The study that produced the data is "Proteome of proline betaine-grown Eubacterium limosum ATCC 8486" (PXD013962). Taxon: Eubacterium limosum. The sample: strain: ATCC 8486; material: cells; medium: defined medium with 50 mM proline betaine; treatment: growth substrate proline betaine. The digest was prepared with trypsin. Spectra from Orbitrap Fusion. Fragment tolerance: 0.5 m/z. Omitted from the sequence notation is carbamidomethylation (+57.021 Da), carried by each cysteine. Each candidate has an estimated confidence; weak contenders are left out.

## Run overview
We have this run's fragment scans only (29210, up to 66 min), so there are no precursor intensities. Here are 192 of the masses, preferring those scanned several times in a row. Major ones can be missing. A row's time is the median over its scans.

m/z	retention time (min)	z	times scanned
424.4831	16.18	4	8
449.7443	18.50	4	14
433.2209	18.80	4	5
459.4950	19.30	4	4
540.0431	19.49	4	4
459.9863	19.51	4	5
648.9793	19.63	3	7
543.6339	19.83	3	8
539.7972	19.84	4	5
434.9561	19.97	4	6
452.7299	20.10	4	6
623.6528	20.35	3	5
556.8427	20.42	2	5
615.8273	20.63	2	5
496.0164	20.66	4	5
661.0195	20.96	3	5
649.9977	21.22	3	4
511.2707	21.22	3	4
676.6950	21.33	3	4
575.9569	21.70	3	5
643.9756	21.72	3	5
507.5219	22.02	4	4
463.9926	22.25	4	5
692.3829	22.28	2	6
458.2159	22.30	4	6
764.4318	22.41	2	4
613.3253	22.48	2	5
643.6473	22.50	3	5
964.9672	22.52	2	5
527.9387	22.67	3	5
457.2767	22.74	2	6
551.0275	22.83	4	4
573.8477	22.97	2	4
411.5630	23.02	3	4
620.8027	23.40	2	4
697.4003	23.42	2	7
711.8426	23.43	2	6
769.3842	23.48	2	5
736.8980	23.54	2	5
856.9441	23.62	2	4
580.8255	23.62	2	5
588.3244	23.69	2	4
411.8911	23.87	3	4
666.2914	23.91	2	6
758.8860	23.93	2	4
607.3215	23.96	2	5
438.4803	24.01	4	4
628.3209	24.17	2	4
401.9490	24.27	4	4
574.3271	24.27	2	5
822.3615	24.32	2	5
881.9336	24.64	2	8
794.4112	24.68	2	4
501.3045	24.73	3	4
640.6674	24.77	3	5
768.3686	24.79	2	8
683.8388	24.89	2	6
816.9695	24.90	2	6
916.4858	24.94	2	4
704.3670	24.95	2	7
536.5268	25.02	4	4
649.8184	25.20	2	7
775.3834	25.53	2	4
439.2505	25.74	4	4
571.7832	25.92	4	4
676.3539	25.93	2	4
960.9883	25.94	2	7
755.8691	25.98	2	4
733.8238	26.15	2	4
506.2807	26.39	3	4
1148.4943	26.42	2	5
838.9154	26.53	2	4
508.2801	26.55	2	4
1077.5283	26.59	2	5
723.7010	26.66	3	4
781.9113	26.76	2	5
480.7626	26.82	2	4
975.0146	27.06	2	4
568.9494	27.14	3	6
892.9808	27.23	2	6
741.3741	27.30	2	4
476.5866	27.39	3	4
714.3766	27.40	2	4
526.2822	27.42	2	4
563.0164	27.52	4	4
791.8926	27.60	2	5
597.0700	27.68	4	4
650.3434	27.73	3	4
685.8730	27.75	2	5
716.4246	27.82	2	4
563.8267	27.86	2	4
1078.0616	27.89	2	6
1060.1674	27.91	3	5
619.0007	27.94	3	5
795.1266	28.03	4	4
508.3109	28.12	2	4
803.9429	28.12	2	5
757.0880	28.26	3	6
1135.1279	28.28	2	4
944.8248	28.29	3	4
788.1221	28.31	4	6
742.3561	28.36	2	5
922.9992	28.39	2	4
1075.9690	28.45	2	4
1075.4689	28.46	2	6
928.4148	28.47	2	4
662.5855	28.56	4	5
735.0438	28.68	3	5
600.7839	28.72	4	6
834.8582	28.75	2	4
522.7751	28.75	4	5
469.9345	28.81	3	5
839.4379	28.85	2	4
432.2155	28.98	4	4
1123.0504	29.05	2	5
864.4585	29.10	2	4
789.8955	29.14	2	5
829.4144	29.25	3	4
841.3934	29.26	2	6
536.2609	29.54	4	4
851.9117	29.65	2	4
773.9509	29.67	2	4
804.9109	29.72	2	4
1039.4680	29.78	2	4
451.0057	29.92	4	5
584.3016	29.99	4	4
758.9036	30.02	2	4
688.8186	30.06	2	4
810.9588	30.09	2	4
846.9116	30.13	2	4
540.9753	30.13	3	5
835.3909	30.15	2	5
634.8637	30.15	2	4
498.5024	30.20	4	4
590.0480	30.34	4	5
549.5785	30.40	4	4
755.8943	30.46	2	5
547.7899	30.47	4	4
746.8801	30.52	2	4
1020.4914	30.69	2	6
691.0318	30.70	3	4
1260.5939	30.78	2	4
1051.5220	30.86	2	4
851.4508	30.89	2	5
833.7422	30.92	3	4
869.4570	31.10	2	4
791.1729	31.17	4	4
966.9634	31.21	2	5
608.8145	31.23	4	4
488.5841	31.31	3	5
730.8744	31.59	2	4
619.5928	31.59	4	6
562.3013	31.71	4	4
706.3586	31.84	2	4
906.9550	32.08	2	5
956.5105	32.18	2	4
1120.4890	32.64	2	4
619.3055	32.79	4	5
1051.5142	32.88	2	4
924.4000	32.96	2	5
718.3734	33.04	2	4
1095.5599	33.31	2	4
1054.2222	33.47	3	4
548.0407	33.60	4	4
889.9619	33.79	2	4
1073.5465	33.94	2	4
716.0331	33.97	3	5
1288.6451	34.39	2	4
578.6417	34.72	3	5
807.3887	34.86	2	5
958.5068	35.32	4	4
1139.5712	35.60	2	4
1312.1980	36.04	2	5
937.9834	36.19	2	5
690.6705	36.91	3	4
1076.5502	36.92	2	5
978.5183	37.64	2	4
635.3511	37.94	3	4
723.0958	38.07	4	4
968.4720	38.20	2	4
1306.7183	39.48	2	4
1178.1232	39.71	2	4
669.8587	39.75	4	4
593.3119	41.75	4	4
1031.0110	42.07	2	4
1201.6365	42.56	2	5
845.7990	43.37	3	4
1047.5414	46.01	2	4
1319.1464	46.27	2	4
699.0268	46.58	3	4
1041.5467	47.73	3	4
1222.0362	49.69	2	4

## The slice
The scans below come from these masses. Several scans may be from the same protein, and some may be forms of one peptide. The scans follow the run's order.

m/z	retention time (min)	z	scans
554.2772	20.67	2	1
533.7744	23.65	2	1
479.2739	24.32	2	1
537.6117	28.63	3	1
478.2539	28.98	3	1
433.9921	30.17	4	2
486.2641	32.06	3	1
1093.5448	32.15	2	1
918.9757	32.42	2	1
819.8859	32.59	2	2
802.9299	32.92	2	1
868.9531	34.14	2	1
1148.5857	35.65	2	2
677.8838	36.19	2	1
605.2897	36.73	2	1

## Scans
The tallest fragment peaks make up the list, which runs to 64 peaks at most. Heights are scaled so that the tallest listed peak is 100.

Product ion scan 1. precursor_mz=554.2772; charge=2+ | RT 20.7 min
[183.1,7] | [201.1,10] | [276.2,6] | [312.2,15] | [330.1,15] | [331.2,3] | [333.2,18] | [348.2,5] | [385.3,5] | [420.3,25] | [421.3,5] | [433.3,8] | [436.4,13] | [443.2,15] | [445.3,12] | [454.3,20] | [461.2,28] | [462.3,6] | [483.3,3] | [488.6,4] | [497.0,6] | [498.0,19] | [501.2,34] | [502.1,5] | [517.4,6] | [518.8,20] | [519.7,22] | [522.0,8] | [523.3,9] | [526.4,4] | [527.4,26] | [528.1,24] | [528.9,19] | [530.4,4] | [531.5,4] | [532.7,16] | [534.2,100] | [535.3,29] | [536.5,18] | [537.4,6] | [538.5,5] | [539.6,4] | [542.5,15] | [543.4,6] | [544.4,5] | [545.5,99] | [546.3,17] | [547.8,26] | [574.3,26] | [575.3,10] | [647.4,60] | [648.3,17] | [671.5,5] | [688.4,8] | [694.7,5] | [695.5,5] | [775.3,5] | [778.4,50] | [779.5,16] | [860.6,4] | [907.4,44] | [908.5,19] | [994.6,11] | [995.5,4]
Ions assigned:
276.2	y2 +TR
333.2	y3 +G
420.3	y4 +S
534.2	y5 +N
647.4	y6 +I
778.4	y7 +M
907.4	y8 +E
454.3	y8(2+)
994.6	y9 +S
498.0	y9(2+)
201.1	b2 +LS
330.1	b3 +E
461.2	b4 +M
574.3	b5 +I
688.4	b6 +N
775.3	b7 +S
183.1	b2-H2O
312.2	b3-H2O
443.2	b4-H2O
671.5	b6-NH3
433.3	a4
545.5	precursor-H2O(2+)
421.3	y4 M+1
462.3	b4 M+1
535.3	y5 M+1
575.3	b5 M+1
648.3	y6 M+1
779.5	y7 M+1
908.5	y8 M+1
995.5	y9 M+1
Proposed sequence: LSEMINSGTR
ID confidence: 99%
From: CRISPR-associated protein Csh1 (B2M23_03885, A0AAC9QSA1)

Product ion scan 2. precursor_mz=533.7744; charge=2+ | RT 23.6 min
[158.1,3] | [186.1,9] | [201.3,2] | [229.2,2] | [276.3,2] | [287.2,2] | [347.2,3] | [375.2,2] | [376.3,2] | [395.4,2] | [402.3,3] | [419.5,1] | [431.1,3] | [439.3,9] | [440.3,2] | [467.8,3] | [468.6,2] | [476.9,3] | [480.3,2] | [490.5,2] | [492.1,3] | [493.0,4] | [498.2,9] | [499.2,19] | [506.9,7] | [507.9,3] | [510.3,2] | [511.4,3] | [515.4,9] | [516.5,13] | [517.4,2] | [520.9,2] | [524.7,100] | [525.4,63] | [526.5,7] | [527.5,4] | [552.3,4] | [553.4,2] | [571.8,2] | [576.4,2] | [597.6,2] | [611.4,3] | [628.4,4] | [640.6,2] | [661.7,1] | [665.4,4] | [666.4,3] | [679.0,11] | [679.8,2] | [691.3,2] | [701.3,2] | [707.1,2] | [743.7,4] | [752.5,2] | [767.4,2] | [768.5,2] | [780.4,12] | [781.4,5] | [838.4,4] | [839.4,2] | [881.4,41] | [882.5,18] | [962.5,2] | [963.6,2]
Ions assigned:
439.3	y3 +YEK
552.3	y4 +I
665.4	y5 +L
780.4	y6 +D
881.4	y7 +T
476.9	y8(2+) +A
186.1	b2 +NA
287.2	b3 +T
402.3	b4 +D
515.4	b5 +L
628.4	b6 +I
498.2	b5-NH3
611.4	b6-NH3
158.1	a2
524.7	precursor-H2O(2+)
440.3	y3 M+1
553.4	y4 M+1
781.4	y6 M+1
882.5	y7 M+1
Proposed sequence: NATDLIYEK
ID confidence: 99%
From: CRISPR-associated protein Csh1 (B2M23_03885, A0AAC9QSA1)

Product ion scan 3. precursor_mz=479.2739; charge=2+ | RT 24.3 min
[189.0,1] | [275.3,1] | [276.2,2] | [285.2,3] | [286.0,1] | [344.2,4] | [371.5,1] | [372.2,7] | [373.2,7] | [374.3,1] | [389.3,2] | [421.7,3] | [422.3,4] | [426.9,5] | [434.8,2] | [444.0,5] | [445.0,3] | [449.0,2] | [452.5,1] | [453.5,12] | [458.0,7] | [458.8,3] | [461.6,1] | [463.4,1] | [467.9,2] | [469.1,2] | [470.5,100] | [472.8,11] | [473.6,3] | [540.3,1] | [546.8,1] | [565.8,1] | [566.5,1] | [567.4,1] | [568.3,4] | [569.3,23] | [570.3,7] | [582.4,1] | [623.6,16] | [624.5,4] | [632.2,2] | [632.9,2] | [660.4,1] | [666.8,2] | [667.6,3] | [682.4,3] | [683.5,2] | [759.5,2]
Ions assigned:
373.2	y3 +PEK
569.3	y5 +PV
285.2	y5(2+)
389.3	b3 +QFI
372.2	b3-NH3
568.3	b5-NH3
470.5	precursor-H2O(2+)
374.3	y3 M+1
570.3	y5 M+1
Proposed sequence: QFIPVPEK
ID confidence: 98%
From: CRISPR-associated protein Csh1 (B2M23_03885, A0AAC9QSA1)

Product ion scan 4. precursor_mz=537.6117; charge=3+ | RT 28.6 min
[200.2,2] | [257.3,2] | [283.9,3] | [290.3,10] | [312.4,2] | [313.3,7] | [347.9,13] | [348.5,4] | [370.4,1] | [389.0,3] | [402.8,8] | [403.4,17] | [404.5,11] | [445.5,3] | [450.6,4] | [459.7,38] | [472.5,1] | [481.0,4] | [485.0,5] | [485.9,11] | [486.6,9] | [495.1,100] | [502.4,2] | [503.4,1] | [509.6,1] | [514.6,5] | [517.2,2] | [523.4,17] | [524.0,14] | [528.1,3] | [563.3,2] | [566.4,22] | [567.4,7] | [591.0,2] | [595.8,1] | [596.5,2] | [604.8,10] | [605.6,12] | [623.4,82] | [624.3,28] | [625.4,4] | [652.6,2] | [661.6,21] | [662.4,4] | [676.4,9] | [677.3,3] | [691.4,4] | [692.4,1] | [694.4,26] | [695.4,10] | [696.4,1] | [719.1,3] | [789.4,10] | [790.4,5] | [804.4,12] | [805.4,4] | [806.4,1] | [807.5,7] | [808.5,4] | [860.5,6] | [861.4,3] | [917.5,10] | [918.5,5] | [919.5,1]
Ions assigned:
290.3	y2 +DR
566.4	y4 +YL
283.9	y4(2+)
623.4	y5 +G
694.4	y6 +A
347.9	y6(2+)
807.5	y7 +I
804.4	b7
402.8	b7(2+)
917.5	b8 +I
459.7	b8(2+)
495.1	b9(2+) +A
523.4	b10(2+) +G
604.8	b11(2+) +Y
661.6	b12(2+) +L
719.1	b13(2+) +D
676.4	y6-H2O
485.9	b9-H2O(2+)
567.4	y4 M+1
624.3	y5 M+1
677.3	y6-H2O M+1
695.4	y6 M+1
805.4	b7 M+1
808.5	y7 M+1
918.5	b8 M+1
Proposed sequence: KTDSQMLIAGYLDR
ID confidence: 99%
From: CRISPR-associated protein Csh1 (B2M23_03885, A0AAC9QSA1)

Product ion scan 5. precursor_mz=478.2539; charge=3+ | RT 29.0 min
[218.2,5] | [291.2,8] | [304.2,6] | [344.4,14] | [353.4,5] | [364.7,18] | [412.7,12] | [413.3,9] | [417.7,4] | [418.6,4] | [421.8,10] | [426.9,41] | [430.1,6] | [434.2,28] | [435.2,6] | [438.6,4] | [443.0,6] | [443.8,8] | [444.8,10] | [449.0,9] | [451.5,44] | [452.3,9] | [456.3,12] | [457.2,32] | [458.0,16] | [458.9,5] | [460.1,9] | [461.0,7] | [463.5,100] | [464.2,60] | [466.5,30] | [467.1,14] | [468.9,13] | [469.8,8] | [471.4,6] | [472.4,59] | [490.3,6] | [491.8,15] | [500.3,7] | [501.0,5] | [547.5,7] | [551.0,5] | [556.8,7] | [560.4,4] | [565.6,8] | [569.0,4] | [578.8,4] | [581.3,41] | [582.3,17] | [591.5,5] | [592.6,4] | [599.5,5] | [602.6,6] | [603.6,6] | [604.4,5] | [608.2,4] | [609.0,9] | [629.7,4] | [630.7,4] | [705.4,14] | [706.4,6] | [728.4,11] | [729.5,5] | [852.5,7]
Ions assigned:
218.2	y2 +AK
434.2	y4 +TD
581.3	y5 +F
291.2	y5(2+)
728.4	y6 +F
364.7	y6(2+)
421.8	y7(2+) +N
490.3	b4
591.5	b5 +T
705.4	b6 +N
353.4	b6(2+)
852.5	b7 +F
426.9	b7(2+)
500.3	b8(2+) +F
551.0	b9(2+) +T
412.7	y7-H2O(2+)
463.5	y8-H2O(2+)
344.4	b6-H2O(2+)
435.2	y4 M+1
582.3	y5 M+1
706.4	b6 M+1
729.5	y6 M+1
Proposed sequence: KFLTTNFFTDAK
ID confidence: 99%
From: CRISPR-associated protein Csh1 (B2M23_03885, A0AAC9QSA1)

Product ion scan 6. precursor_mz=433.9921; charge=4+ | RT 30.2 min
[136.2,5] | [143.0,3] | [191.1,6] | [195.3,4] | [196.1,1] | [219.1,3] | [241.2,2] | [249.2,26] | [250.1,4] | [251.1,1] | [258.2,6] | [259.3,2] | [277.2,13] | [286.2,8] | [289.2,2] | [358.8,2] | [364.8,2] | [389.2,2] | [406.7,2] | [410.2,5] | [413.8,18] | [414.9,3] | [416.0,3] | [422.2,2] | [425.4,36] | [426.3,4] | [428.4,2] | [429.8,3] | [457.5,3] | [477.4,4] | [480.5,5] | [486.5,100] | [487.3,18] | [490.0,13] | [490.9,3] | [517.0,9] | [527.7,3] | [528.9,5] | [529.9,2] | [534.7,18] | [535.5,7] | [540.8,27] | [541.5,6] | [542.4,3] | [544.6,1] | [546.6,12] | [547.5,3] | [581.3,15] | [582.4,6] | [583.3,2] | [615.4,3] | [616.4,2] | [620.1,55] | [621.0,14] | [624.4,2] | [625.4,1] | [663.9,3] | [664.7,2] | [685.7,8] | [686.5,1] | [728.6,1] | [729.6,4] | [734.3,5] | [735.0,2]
Ions assigned:
389.2	y3 +NKK
615.4	y5 +PE
490.0	y8(2+) +LHI
546.6	y9(2+) +L
620.1	y10(2+) +F
413.8	y10(3+)
486.5	y12(3+) +SM
540.8	y13(3+) +Y
277.2	b2 +LY
249.2	a2
136.2	Y immonium
Proposed sequence: LYSMFLLHIPENKK
ID confidence: 99%
From: CRISPR-associated protein Csh1 (B2M23_03885, A0AAC9QSA1)

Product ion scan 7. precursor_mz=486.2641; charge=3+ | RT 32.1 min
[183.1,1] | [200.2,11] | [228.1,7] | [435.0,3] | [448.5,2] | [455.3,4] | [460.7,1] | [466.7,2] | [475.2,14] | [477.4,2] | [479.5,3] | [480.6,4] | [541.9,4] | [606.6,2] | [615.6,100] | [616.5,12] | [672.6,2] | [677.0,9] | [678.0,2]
Ions assigned:
435.0	y7(2+)
541.9	y9(2+) +TI
615.6	y10(2+) +F
228.1	b2 +NI
200.2	a2
480.6	precursor-H2O(3+)
Proposed sequence: NIFTIIEDNHLK
ID confidence: 90%
From: CRISPR-associated protein Csh1 (B2M23_03885, A0AAC9QSA1)

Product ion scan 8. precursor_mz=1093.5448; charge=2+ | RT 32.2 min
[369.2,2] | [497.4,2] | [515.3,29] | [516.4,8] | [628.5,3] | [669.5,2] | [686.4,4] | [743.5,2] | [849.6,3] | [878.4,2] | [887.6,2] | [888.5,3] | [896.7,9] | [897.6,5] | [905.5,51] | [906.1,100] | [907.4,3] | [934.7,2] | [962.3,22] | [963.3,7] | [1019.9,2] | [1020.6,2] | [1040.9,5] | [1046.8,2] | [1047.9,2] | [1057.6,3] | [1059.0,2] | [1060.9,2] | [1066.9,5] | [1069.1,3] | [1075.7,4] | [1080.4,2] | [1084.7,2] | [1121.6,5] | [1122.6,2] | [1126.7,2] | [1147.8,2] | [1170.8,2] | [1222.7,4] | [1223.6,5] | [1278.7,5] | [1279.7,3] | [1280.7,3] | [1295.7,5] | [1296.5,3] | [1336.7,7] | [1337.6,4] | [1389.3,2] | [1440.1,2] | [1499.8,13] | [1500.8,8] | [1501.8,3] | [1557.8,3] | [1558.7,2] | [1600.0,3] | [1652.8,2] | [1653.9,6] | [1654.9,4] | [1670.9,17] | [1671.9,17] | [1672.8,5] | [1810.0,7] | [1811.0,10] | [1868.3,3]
Ions assigned:
515.3	y5
628.5	y6 +I
905.5	y8 +YN
1121.6	y10 +TD
1222.7	y11 +T
1336.7	y12 +N
1499.8	y13 +Y
1810.0	y16 +PNV
962.3	y17(2+) +I
686.4	b6
849.6	b7 +Y
1280.7	b11
1557.8	b13 +YN
1670.9	b14 +I
497.4	y5-H2O
888.5	y8-NH3
896.7	y16-H2O(2+)
669.5	b6-NH3
1652.8	b14-H2O
1653.9	b14-NH3
516.4	y5 M+1
1122.6	y10 M+1
1337.6	y12 M+1
1500.8	y13 M+1
1558.7	b13 M+1
1654.9	b14-NH3 M+1
1671.9	b14 M+1
Proposed sequence: YVIPNVYNTTDYNIPVGDK selected as M+1
ID confidence: 99%
From: CRISPR-associated protein Csh1 (B2M23_03885, A0AAC9QSA1)

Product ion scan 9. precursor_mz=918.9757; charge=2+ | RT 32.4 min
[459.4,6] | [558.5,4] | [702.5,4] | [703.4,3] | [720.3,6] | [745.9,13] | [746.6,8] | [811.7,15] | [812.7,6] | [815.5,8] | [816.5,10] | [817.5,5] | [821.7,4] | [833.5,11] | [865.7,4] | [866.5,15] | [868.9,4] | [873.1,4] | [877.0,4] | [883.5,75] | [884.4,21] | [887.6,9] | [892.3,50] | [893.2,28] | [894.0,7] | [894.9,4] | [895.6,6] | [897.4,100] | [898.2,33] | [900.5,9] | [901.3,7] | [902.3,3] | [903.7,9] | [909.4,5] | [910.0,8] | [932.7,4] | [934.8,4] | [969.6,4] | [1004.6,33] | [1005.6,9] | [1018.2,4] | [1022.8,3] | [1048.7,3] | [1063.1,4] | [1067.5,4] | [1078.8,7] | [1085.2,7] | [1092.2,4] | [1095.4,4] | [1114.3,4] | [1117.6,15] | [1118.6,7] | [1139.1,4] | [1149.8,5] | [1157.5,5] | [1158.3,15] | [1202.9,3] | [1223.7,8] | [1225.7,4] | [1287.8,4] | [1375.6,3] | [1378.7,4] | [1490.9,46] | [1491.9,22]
Ions assigned:
558.5	y5
816.5	y7 +EE
1004.6	y9 +ST
1117.6	y10 +I
1490.9	y13 +PYL
745.9	y13(2+)
811.7	y14(2+) +M
720.3	b6
833.5	b7 +I
1378.7	b12
900.5	y8-NH3
702.5	b6-H2O
815.5	b7-H2O
910.0	precursor-H2O(2+)
817.5	y7 M+1
1005.6	y9 M+1
1118.6	y10 M+1
1491.9	y13 M+1
Proposed sequence: NTMPYLISTEEVALQK
ID confidence: 90%
From: CRISPR-associated protein Csh1 (B2M23_03885, A0AAC9QSA1)

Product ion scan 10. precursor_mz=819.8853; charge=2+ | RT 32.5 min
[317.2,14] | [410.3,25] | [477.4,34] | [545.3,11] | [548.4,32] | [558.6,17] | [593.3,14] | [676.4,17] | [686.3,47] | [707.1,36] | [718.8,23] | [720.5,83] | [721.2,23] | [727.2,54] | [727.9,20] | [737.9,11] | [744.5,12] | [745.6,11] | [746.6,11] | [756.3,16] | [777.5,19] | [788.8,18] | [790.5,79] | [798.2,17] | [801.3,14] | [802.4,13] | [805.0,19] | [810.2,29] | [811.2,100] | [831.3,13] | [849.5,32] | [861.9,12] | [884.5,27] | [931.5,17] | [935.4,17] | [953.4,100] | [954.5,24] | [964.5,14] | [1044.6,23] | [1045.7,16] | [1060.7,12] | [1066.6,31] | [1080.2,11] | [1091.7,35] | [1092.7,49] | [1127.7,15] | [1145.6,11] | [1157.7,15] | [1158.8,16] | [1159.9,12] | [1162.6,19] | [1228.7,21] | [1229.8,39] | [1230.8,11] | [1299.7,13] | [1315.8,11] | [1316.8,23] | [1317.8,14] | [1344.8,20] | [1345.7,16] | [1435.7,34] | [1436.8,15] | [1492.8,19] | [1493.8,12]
Ions assigned:
317.2	y3 +LGK
477.4	y4 +C
548.4	y5 +A
676.4	y6 +Q
790.5	y7 +N
953.4	y8 +Y
1066.6	y9 +L
1229.8	y10 +Y
1344.8	y11 +D
410.3	b3 +FFD
686.3	b5 +YL
849.5	b6 +Y
1091.7	b8 +NQ
1162.6	b9 +A
1435.7	b11 +CL
1492.8	b12 +G
1145.6	b9-NH3
545.3	a4
811.2	precursor-H2O(2+)
954.5	y8 M+1
1230.8	y10 M+1
1345.7	y11 M+1
1436.8	b11 M+1
1493.8	b12 M+1
Proposed sequence: FFDYLYNQACLGK
ID confidence: 99%
From: CRISPR-associated protein Csh1 (B2M23_03885, A0AAC9QSA1)

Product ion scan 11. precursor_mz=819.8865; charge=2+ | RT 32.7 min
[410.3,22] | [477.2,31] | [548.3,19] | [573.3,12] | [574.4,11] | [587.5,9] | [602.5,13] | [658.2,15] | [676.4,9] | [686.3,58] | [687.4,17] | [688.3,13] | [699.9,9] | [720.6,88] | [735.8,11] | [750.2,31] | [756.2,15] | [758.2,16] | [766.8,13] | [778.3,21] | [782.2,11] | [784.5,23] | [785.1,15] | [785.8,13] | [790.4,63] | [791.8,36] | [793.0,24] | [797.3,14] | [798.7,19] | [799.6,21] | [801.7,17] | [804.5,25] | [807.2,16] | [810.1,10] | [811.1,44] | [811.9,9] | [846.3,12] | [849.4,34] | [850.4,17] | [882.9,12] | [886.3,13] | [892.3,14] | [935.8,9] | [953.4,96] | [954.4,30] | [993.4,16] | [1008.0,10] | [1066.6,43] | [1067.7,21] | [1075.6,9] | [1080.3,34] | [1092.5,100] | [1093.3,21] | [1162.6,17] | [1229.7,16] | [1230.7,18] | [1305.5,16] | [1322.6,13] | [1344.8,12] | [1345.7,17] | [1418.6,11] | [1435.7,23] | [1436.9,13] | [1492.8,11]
The same precursor as scan 10 and at about the same time. Recurring here: scan 10's b12, y4, y5, y6, y7, y8, y9 and y10.
Ions assigned:
477.2	y4
548.3	y5 +A
676.4	y6 +Q
790.4	y7 +N
953.4	y8 +Y
1066.6	y9 +L
1229.7	y10 +Y
410.3	b3 +FFD
573.3	b4 +Y
686.3	b5 +L
849.4	b6 +Y
1162.6	b9 +NQA
1322.6	b10 +C
1435.7	b11 +L
1492.8	b12 +G
1305.5	b10-NH3
1418.6	b11-NH3
811.1	precursor-H2O(2+)
687.4	b5 M+1
850.4	b6 M+1
954.4	y8 M+1
1067.7	y9 M+1
Proposed sequence: FFDYLYNQACLGK
ID confidence: 99%
From: CRISPR-associated protein Csh1 (B2M23_03885, A0AAC9QSA1)

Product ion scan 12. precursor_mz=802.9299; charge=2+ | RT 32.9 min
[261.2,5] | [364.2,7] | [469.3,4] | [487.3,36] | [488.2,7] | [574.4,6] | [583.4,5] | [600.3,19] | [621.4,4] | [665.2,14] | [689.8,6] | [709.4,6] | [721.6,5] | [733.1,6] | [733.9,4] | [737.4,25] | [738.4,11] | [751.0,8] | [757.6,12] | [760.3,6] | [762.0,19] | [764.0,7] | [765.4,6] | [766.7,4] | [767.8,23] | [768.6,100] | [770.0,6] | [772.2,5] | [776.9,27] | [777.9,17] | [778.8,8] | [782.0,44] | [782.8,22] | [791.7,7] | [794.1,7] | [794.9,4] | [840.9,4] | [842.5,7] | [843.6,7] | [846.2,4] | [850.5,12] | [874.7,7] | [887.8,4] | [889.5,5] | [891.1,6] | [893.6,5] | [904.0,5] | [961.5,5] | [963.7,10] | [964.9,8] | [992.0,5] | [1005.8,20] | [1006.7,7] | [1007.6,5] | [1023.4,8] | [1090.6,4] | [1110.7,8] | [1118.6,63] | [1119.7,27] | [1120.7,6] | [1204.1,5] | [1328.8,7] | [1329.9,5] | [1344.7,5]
Ions assigned:
261.2	y2 +NK
487.3	y4 +PE
600.3	y5 +I
850.5	y7 +LH
963.7	y8 +L
1110.7	y9 +F
621.4	y10(2+) +M
1328.8	y11 +S
665.2	y11(2+)
364.2	b3 +LYS
1118.6	b9
1344.7	b11 +PE
469.3	y4-H2O
583.4	y5-NH3
1090.6	a9
737.4	y6 or b6-H2O
794.1	precursor-H2O(2+)
488.2	y4 M+1
1119.7	b9 M+1
1329.9	y11 M+1
Proposed sequence: LYSMFLLHIPENK
ID confidence: 99%
From: CRISPR-associated protein Csh1 (B2M23_03885, A0AAC9QSA1)

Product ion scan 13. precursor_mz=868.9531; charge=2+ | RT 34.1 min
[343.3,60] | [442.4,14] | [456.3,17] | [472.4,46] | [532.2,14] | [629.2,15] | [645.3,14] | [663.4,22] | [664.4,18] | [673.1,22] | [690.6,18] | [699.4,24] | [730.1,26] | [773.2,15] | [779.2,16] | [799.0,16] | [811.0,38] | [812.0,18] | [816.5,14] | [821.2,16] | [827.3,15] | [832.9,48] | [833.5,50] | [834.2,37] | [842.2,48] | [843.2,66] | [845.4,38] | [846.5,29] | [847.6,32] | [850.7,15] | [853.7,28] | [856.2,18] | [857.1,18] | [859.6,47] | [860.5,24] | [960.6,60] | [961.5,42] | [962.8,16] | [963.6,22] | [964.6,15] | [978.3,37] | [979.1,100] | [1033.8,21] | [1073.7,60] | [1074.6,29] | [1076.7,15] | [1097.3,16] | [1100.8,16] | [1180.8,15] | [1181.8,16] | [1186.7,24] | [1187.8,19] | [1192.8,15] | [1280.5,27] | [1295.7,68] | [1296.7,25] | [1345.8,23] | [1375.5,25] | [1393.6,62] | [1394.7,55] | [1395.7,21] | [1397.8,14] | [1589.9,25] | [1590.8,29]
Ions assigned:
472.4	y4
845.4	y7 +MNK
960.6	y8 +D
1073.7	y9 +I
1186.7	y10 +L
673.1	y12(2+) +SA
811.0	y14(2+) +YL
663.4	b6
1589.9	b14
532.2	b5-H2O
645.3	b6-H2O
859.6	precursor-H2O(2+)
961.5	y8 M+1
1074.6	y9 M+1
1187.8	y10 M+1
1590.8	b14 M+1
Proposed sequence: DYLSALIDMNKPIDK selected as M+1
ID confidence: 99%
From: CRISPR-associated protein Csh1 (B2M23_03885, A0AAC9QSA1)

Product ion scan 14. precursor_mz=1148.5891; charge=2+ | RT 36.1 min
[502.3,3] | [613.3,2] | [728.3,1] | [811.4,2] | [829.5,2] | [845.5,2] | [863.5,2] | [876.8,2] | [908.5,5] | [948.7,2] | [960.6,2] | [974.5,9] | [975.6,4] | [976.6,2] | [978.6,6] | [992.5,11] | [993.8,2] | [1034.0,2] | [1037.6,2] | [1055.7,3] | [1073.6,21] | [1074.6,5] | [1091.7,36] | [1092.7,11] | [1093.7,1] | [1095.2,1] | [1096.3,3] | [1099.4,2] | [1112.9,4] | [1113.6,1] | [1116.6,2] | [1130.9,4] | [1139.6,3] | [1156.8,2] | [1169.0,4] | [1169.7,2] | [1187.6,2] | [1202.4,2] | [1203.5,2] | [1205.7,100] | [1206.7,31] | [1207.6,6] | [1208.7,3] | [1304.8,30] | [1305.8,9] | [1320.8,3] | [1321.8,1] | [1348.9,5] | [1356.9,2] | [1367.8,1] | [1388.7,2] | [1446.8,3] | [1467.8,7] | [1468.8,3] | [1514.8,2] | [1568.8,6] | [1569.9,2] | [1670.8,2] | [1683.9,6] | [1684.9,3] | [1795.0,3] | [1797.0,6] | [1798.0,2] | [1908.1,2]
Ions assigned:
502.3	y4
908.5	y8
1037.6	y9 +E
1205.7	y11 +PA
1304.8	y12 +V
1467.8	y13 +Y
1568.8	y14 +T
1683.9	y15 +D
1797.0	y16 +L
1055.7	y19(2+) +SLI
829.5	b8
992.5	b9 +Y
1091.7	b10 +V
1388.7	b13 +PAE
1795.0	b17
1908.1	b18 +L
1187.6	y11-H2O
811.4	b8-H2O
974.5	b9-H2O
1073.6	b10-H2O
1514.8	b15-H2O
1139.6	precursor-H2O(2+)
1092.7	b10 M+1
1206.7	y11 M+1
1305.8	y12 M+1
1468.8	y13 M+1
1569.9	y14 M+1
1684.9	y15 M+1
1798.0	y16 M+1
Proposed sequence: GESLILDTYVPAEGSYVLVDR
ID confidence: 99%
From: CRISPR-associated protein Csh1 (B2M23_03885, A0AAC9QSA1)

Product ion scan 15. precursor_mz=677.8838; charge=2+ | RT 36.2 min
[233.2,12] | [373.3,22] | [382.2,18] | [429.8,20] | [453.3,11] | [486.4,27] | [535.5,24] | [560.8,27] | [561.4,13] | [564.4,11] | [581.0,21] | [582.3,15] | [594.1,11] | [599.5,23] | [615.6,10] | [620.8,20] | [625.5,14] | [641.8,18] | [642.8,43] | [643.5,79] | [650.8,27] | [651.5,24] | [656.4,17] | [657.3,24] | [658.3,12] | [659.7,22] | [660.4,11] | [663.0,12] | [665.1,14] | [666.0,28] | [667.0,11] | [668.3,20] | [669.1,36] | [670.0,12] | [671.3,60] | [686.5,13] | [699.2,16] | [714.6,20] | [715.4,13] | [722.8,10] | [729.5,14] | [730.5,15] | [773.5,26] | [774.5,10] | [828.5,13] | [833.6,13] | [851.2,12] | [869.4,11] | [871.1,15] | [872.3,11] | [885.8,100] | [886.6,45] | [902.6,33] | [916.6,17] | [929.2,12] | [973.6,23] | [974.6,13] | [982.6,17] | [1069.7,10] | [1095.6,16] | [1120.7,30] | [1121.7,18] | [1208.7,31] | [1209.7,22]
Ions assigned:
373.3	y3 +LIK
486.4	y4 +L
599.5	y5 +L
686.5	y6 +S
773.5	y7 +S
902.6	y8 +E
973.6	y9 +A
1120.7	y10 +F
382.2	b3 +SFF
453.3	b4 +A
582.3	b5 +E
869.4	b8 +SSL
982.6	b9 +L
1095.6	b10 +L
1208.7	b11 +I
669.1	precursor-H2O(2+)
774.5	y7 M+1
974.6	y9 M+1
1121.7	y10 M+1
1209.7	b11 M+1
Proposed sequence: SFFAESSLLLIK
ID confidence: 99%
From: CRISPR-associated protein Csh1 (B2M23_03885, A0AAC9QSA1)

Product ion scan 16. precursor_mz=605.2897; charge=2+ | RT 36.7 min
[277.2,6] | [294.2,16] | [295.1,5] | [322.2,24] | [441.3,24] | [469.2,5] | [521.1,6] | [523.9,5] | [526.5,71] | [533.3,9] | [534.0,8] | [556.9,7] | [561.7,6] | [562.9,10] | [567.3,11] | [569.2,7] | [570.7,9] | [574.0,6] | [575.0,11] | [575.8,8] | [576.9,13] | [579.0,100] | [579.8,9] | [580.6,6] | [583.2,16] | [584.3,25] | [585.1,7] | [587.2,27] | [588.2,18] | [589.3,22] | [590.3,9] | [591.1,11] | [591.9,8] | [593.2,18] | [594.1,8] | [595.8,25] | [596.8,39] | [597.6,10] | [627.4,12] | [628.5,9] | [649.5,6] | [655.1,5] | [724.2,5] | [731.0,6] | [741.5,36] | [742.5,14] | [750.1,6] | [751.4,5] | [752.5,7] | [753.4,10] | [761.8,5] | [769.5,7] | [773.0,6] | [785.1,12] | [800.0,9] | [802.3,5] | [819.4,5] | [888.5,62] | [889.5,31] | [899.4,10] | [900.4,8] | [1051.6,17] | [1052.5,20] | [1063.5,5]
Ions assigned:
441.3	y3 +FFK
627.4	y4 +W
741.5	y5 +N
888.5	y6 +F
1051.6	y7 +Y
526.5	y7(2+)
322.2	b3 +TGY
469.2	b4 +F
583.2	b5 +N
769.5	b6 +W
1063.5	b8 +FF
277.2	y2-NH3
751.4	b6-H2O
899.4	b7-NH3
294.2	y2 or a3
596.8	precursor-H2O(2+)
742.5	y5 M+1
889.5	y6 M+1
900.4	b7-NH3 M+1
Proposed sequence: TGYFNWFFK
ID confidence: 99%
From: CRISPR-associated protein Csh1 (B2M23_03885, A0AAC9QSA1)

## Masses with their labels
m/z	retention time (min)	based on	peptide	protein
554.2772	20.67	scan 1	LSEMINSGTR	CRISPR-associated protein Csh1 (A0AAC9QSA1)
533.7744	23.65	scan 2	NATDLIYEK	CRISPR-associated protein Csh1 (A0AAC9QSA1)
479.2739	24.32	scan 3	QFIPVPEK	CRISPR-associated protein Csh1 (A0AAC9QSA1)
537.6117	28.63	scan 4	KTDSQMLIAGYLDR	CRISPR-associated protein Csh1 (A0AAC9QSA1)
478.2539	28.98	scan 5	KFLTTNFFTDAK	CRISPR-associated protein Csh1 (A0AAC9QSA1)
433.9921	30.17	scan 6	LYSMFLLHIPENKK	CRISPR-associated protein Csh1 (A0AAC9QSA1)
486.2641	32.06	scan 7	NIFTIIEDNHLK	CRISPR-associated protein Csh1 (A0AAC9QSA1)
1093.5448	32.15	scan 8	YVIPNVYNTTDYNIPVGDK selected as M+1	CRISPR-associated protein Csh1 (A0AAC9QSA1)
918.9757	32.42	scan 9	NTMPYLISTEEVALQK	CRISPR-associated protein Csh1 (A0AAC9QSA1)
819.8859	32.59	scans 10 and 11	FFDYLYNQACLGK	CRISPR-associated protein Csh1 (A0AAC9QSA1)
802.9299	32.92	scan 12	LYSMFLLHIPENK	CRISPR-associated protein Csh1 (A0AAC9QSA1)
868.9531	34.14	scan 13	DYLSALIDMNKPIDK selected as M+1	CRISPR-associated protein Csh1 (A0AAC9QSA1)
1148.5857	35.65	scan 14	GESLILDTYVPAEGSYVLVDR	CRISPR-associated protein Csh1 (A0AAC9QSA1)
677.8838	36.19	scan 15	SFFAESSLLLIK	CRISPR-associated protein Csh1 (A0AAC9QSA1)
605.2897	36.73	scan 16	TGYFNWFFK	CRISPR-associated protein Csh1 (A0AAC9QSA1)

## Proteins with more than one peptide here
- Scans 1, 2, 3, 4, 5, 6, 7, 8, 9, 10, 11, 12, 13, 14, 15 and 16: 15 peptides of CRISPR-associated protein Csh1 (B2M23_03885, A0AAC9QSA1). These scans cover residues 17-37, 64-78, 159-170, 194-212, 237-252, 254-266, 325-341, 359-370, 388-396, 404-415, 457-466 and 536-562 of its 579 residues.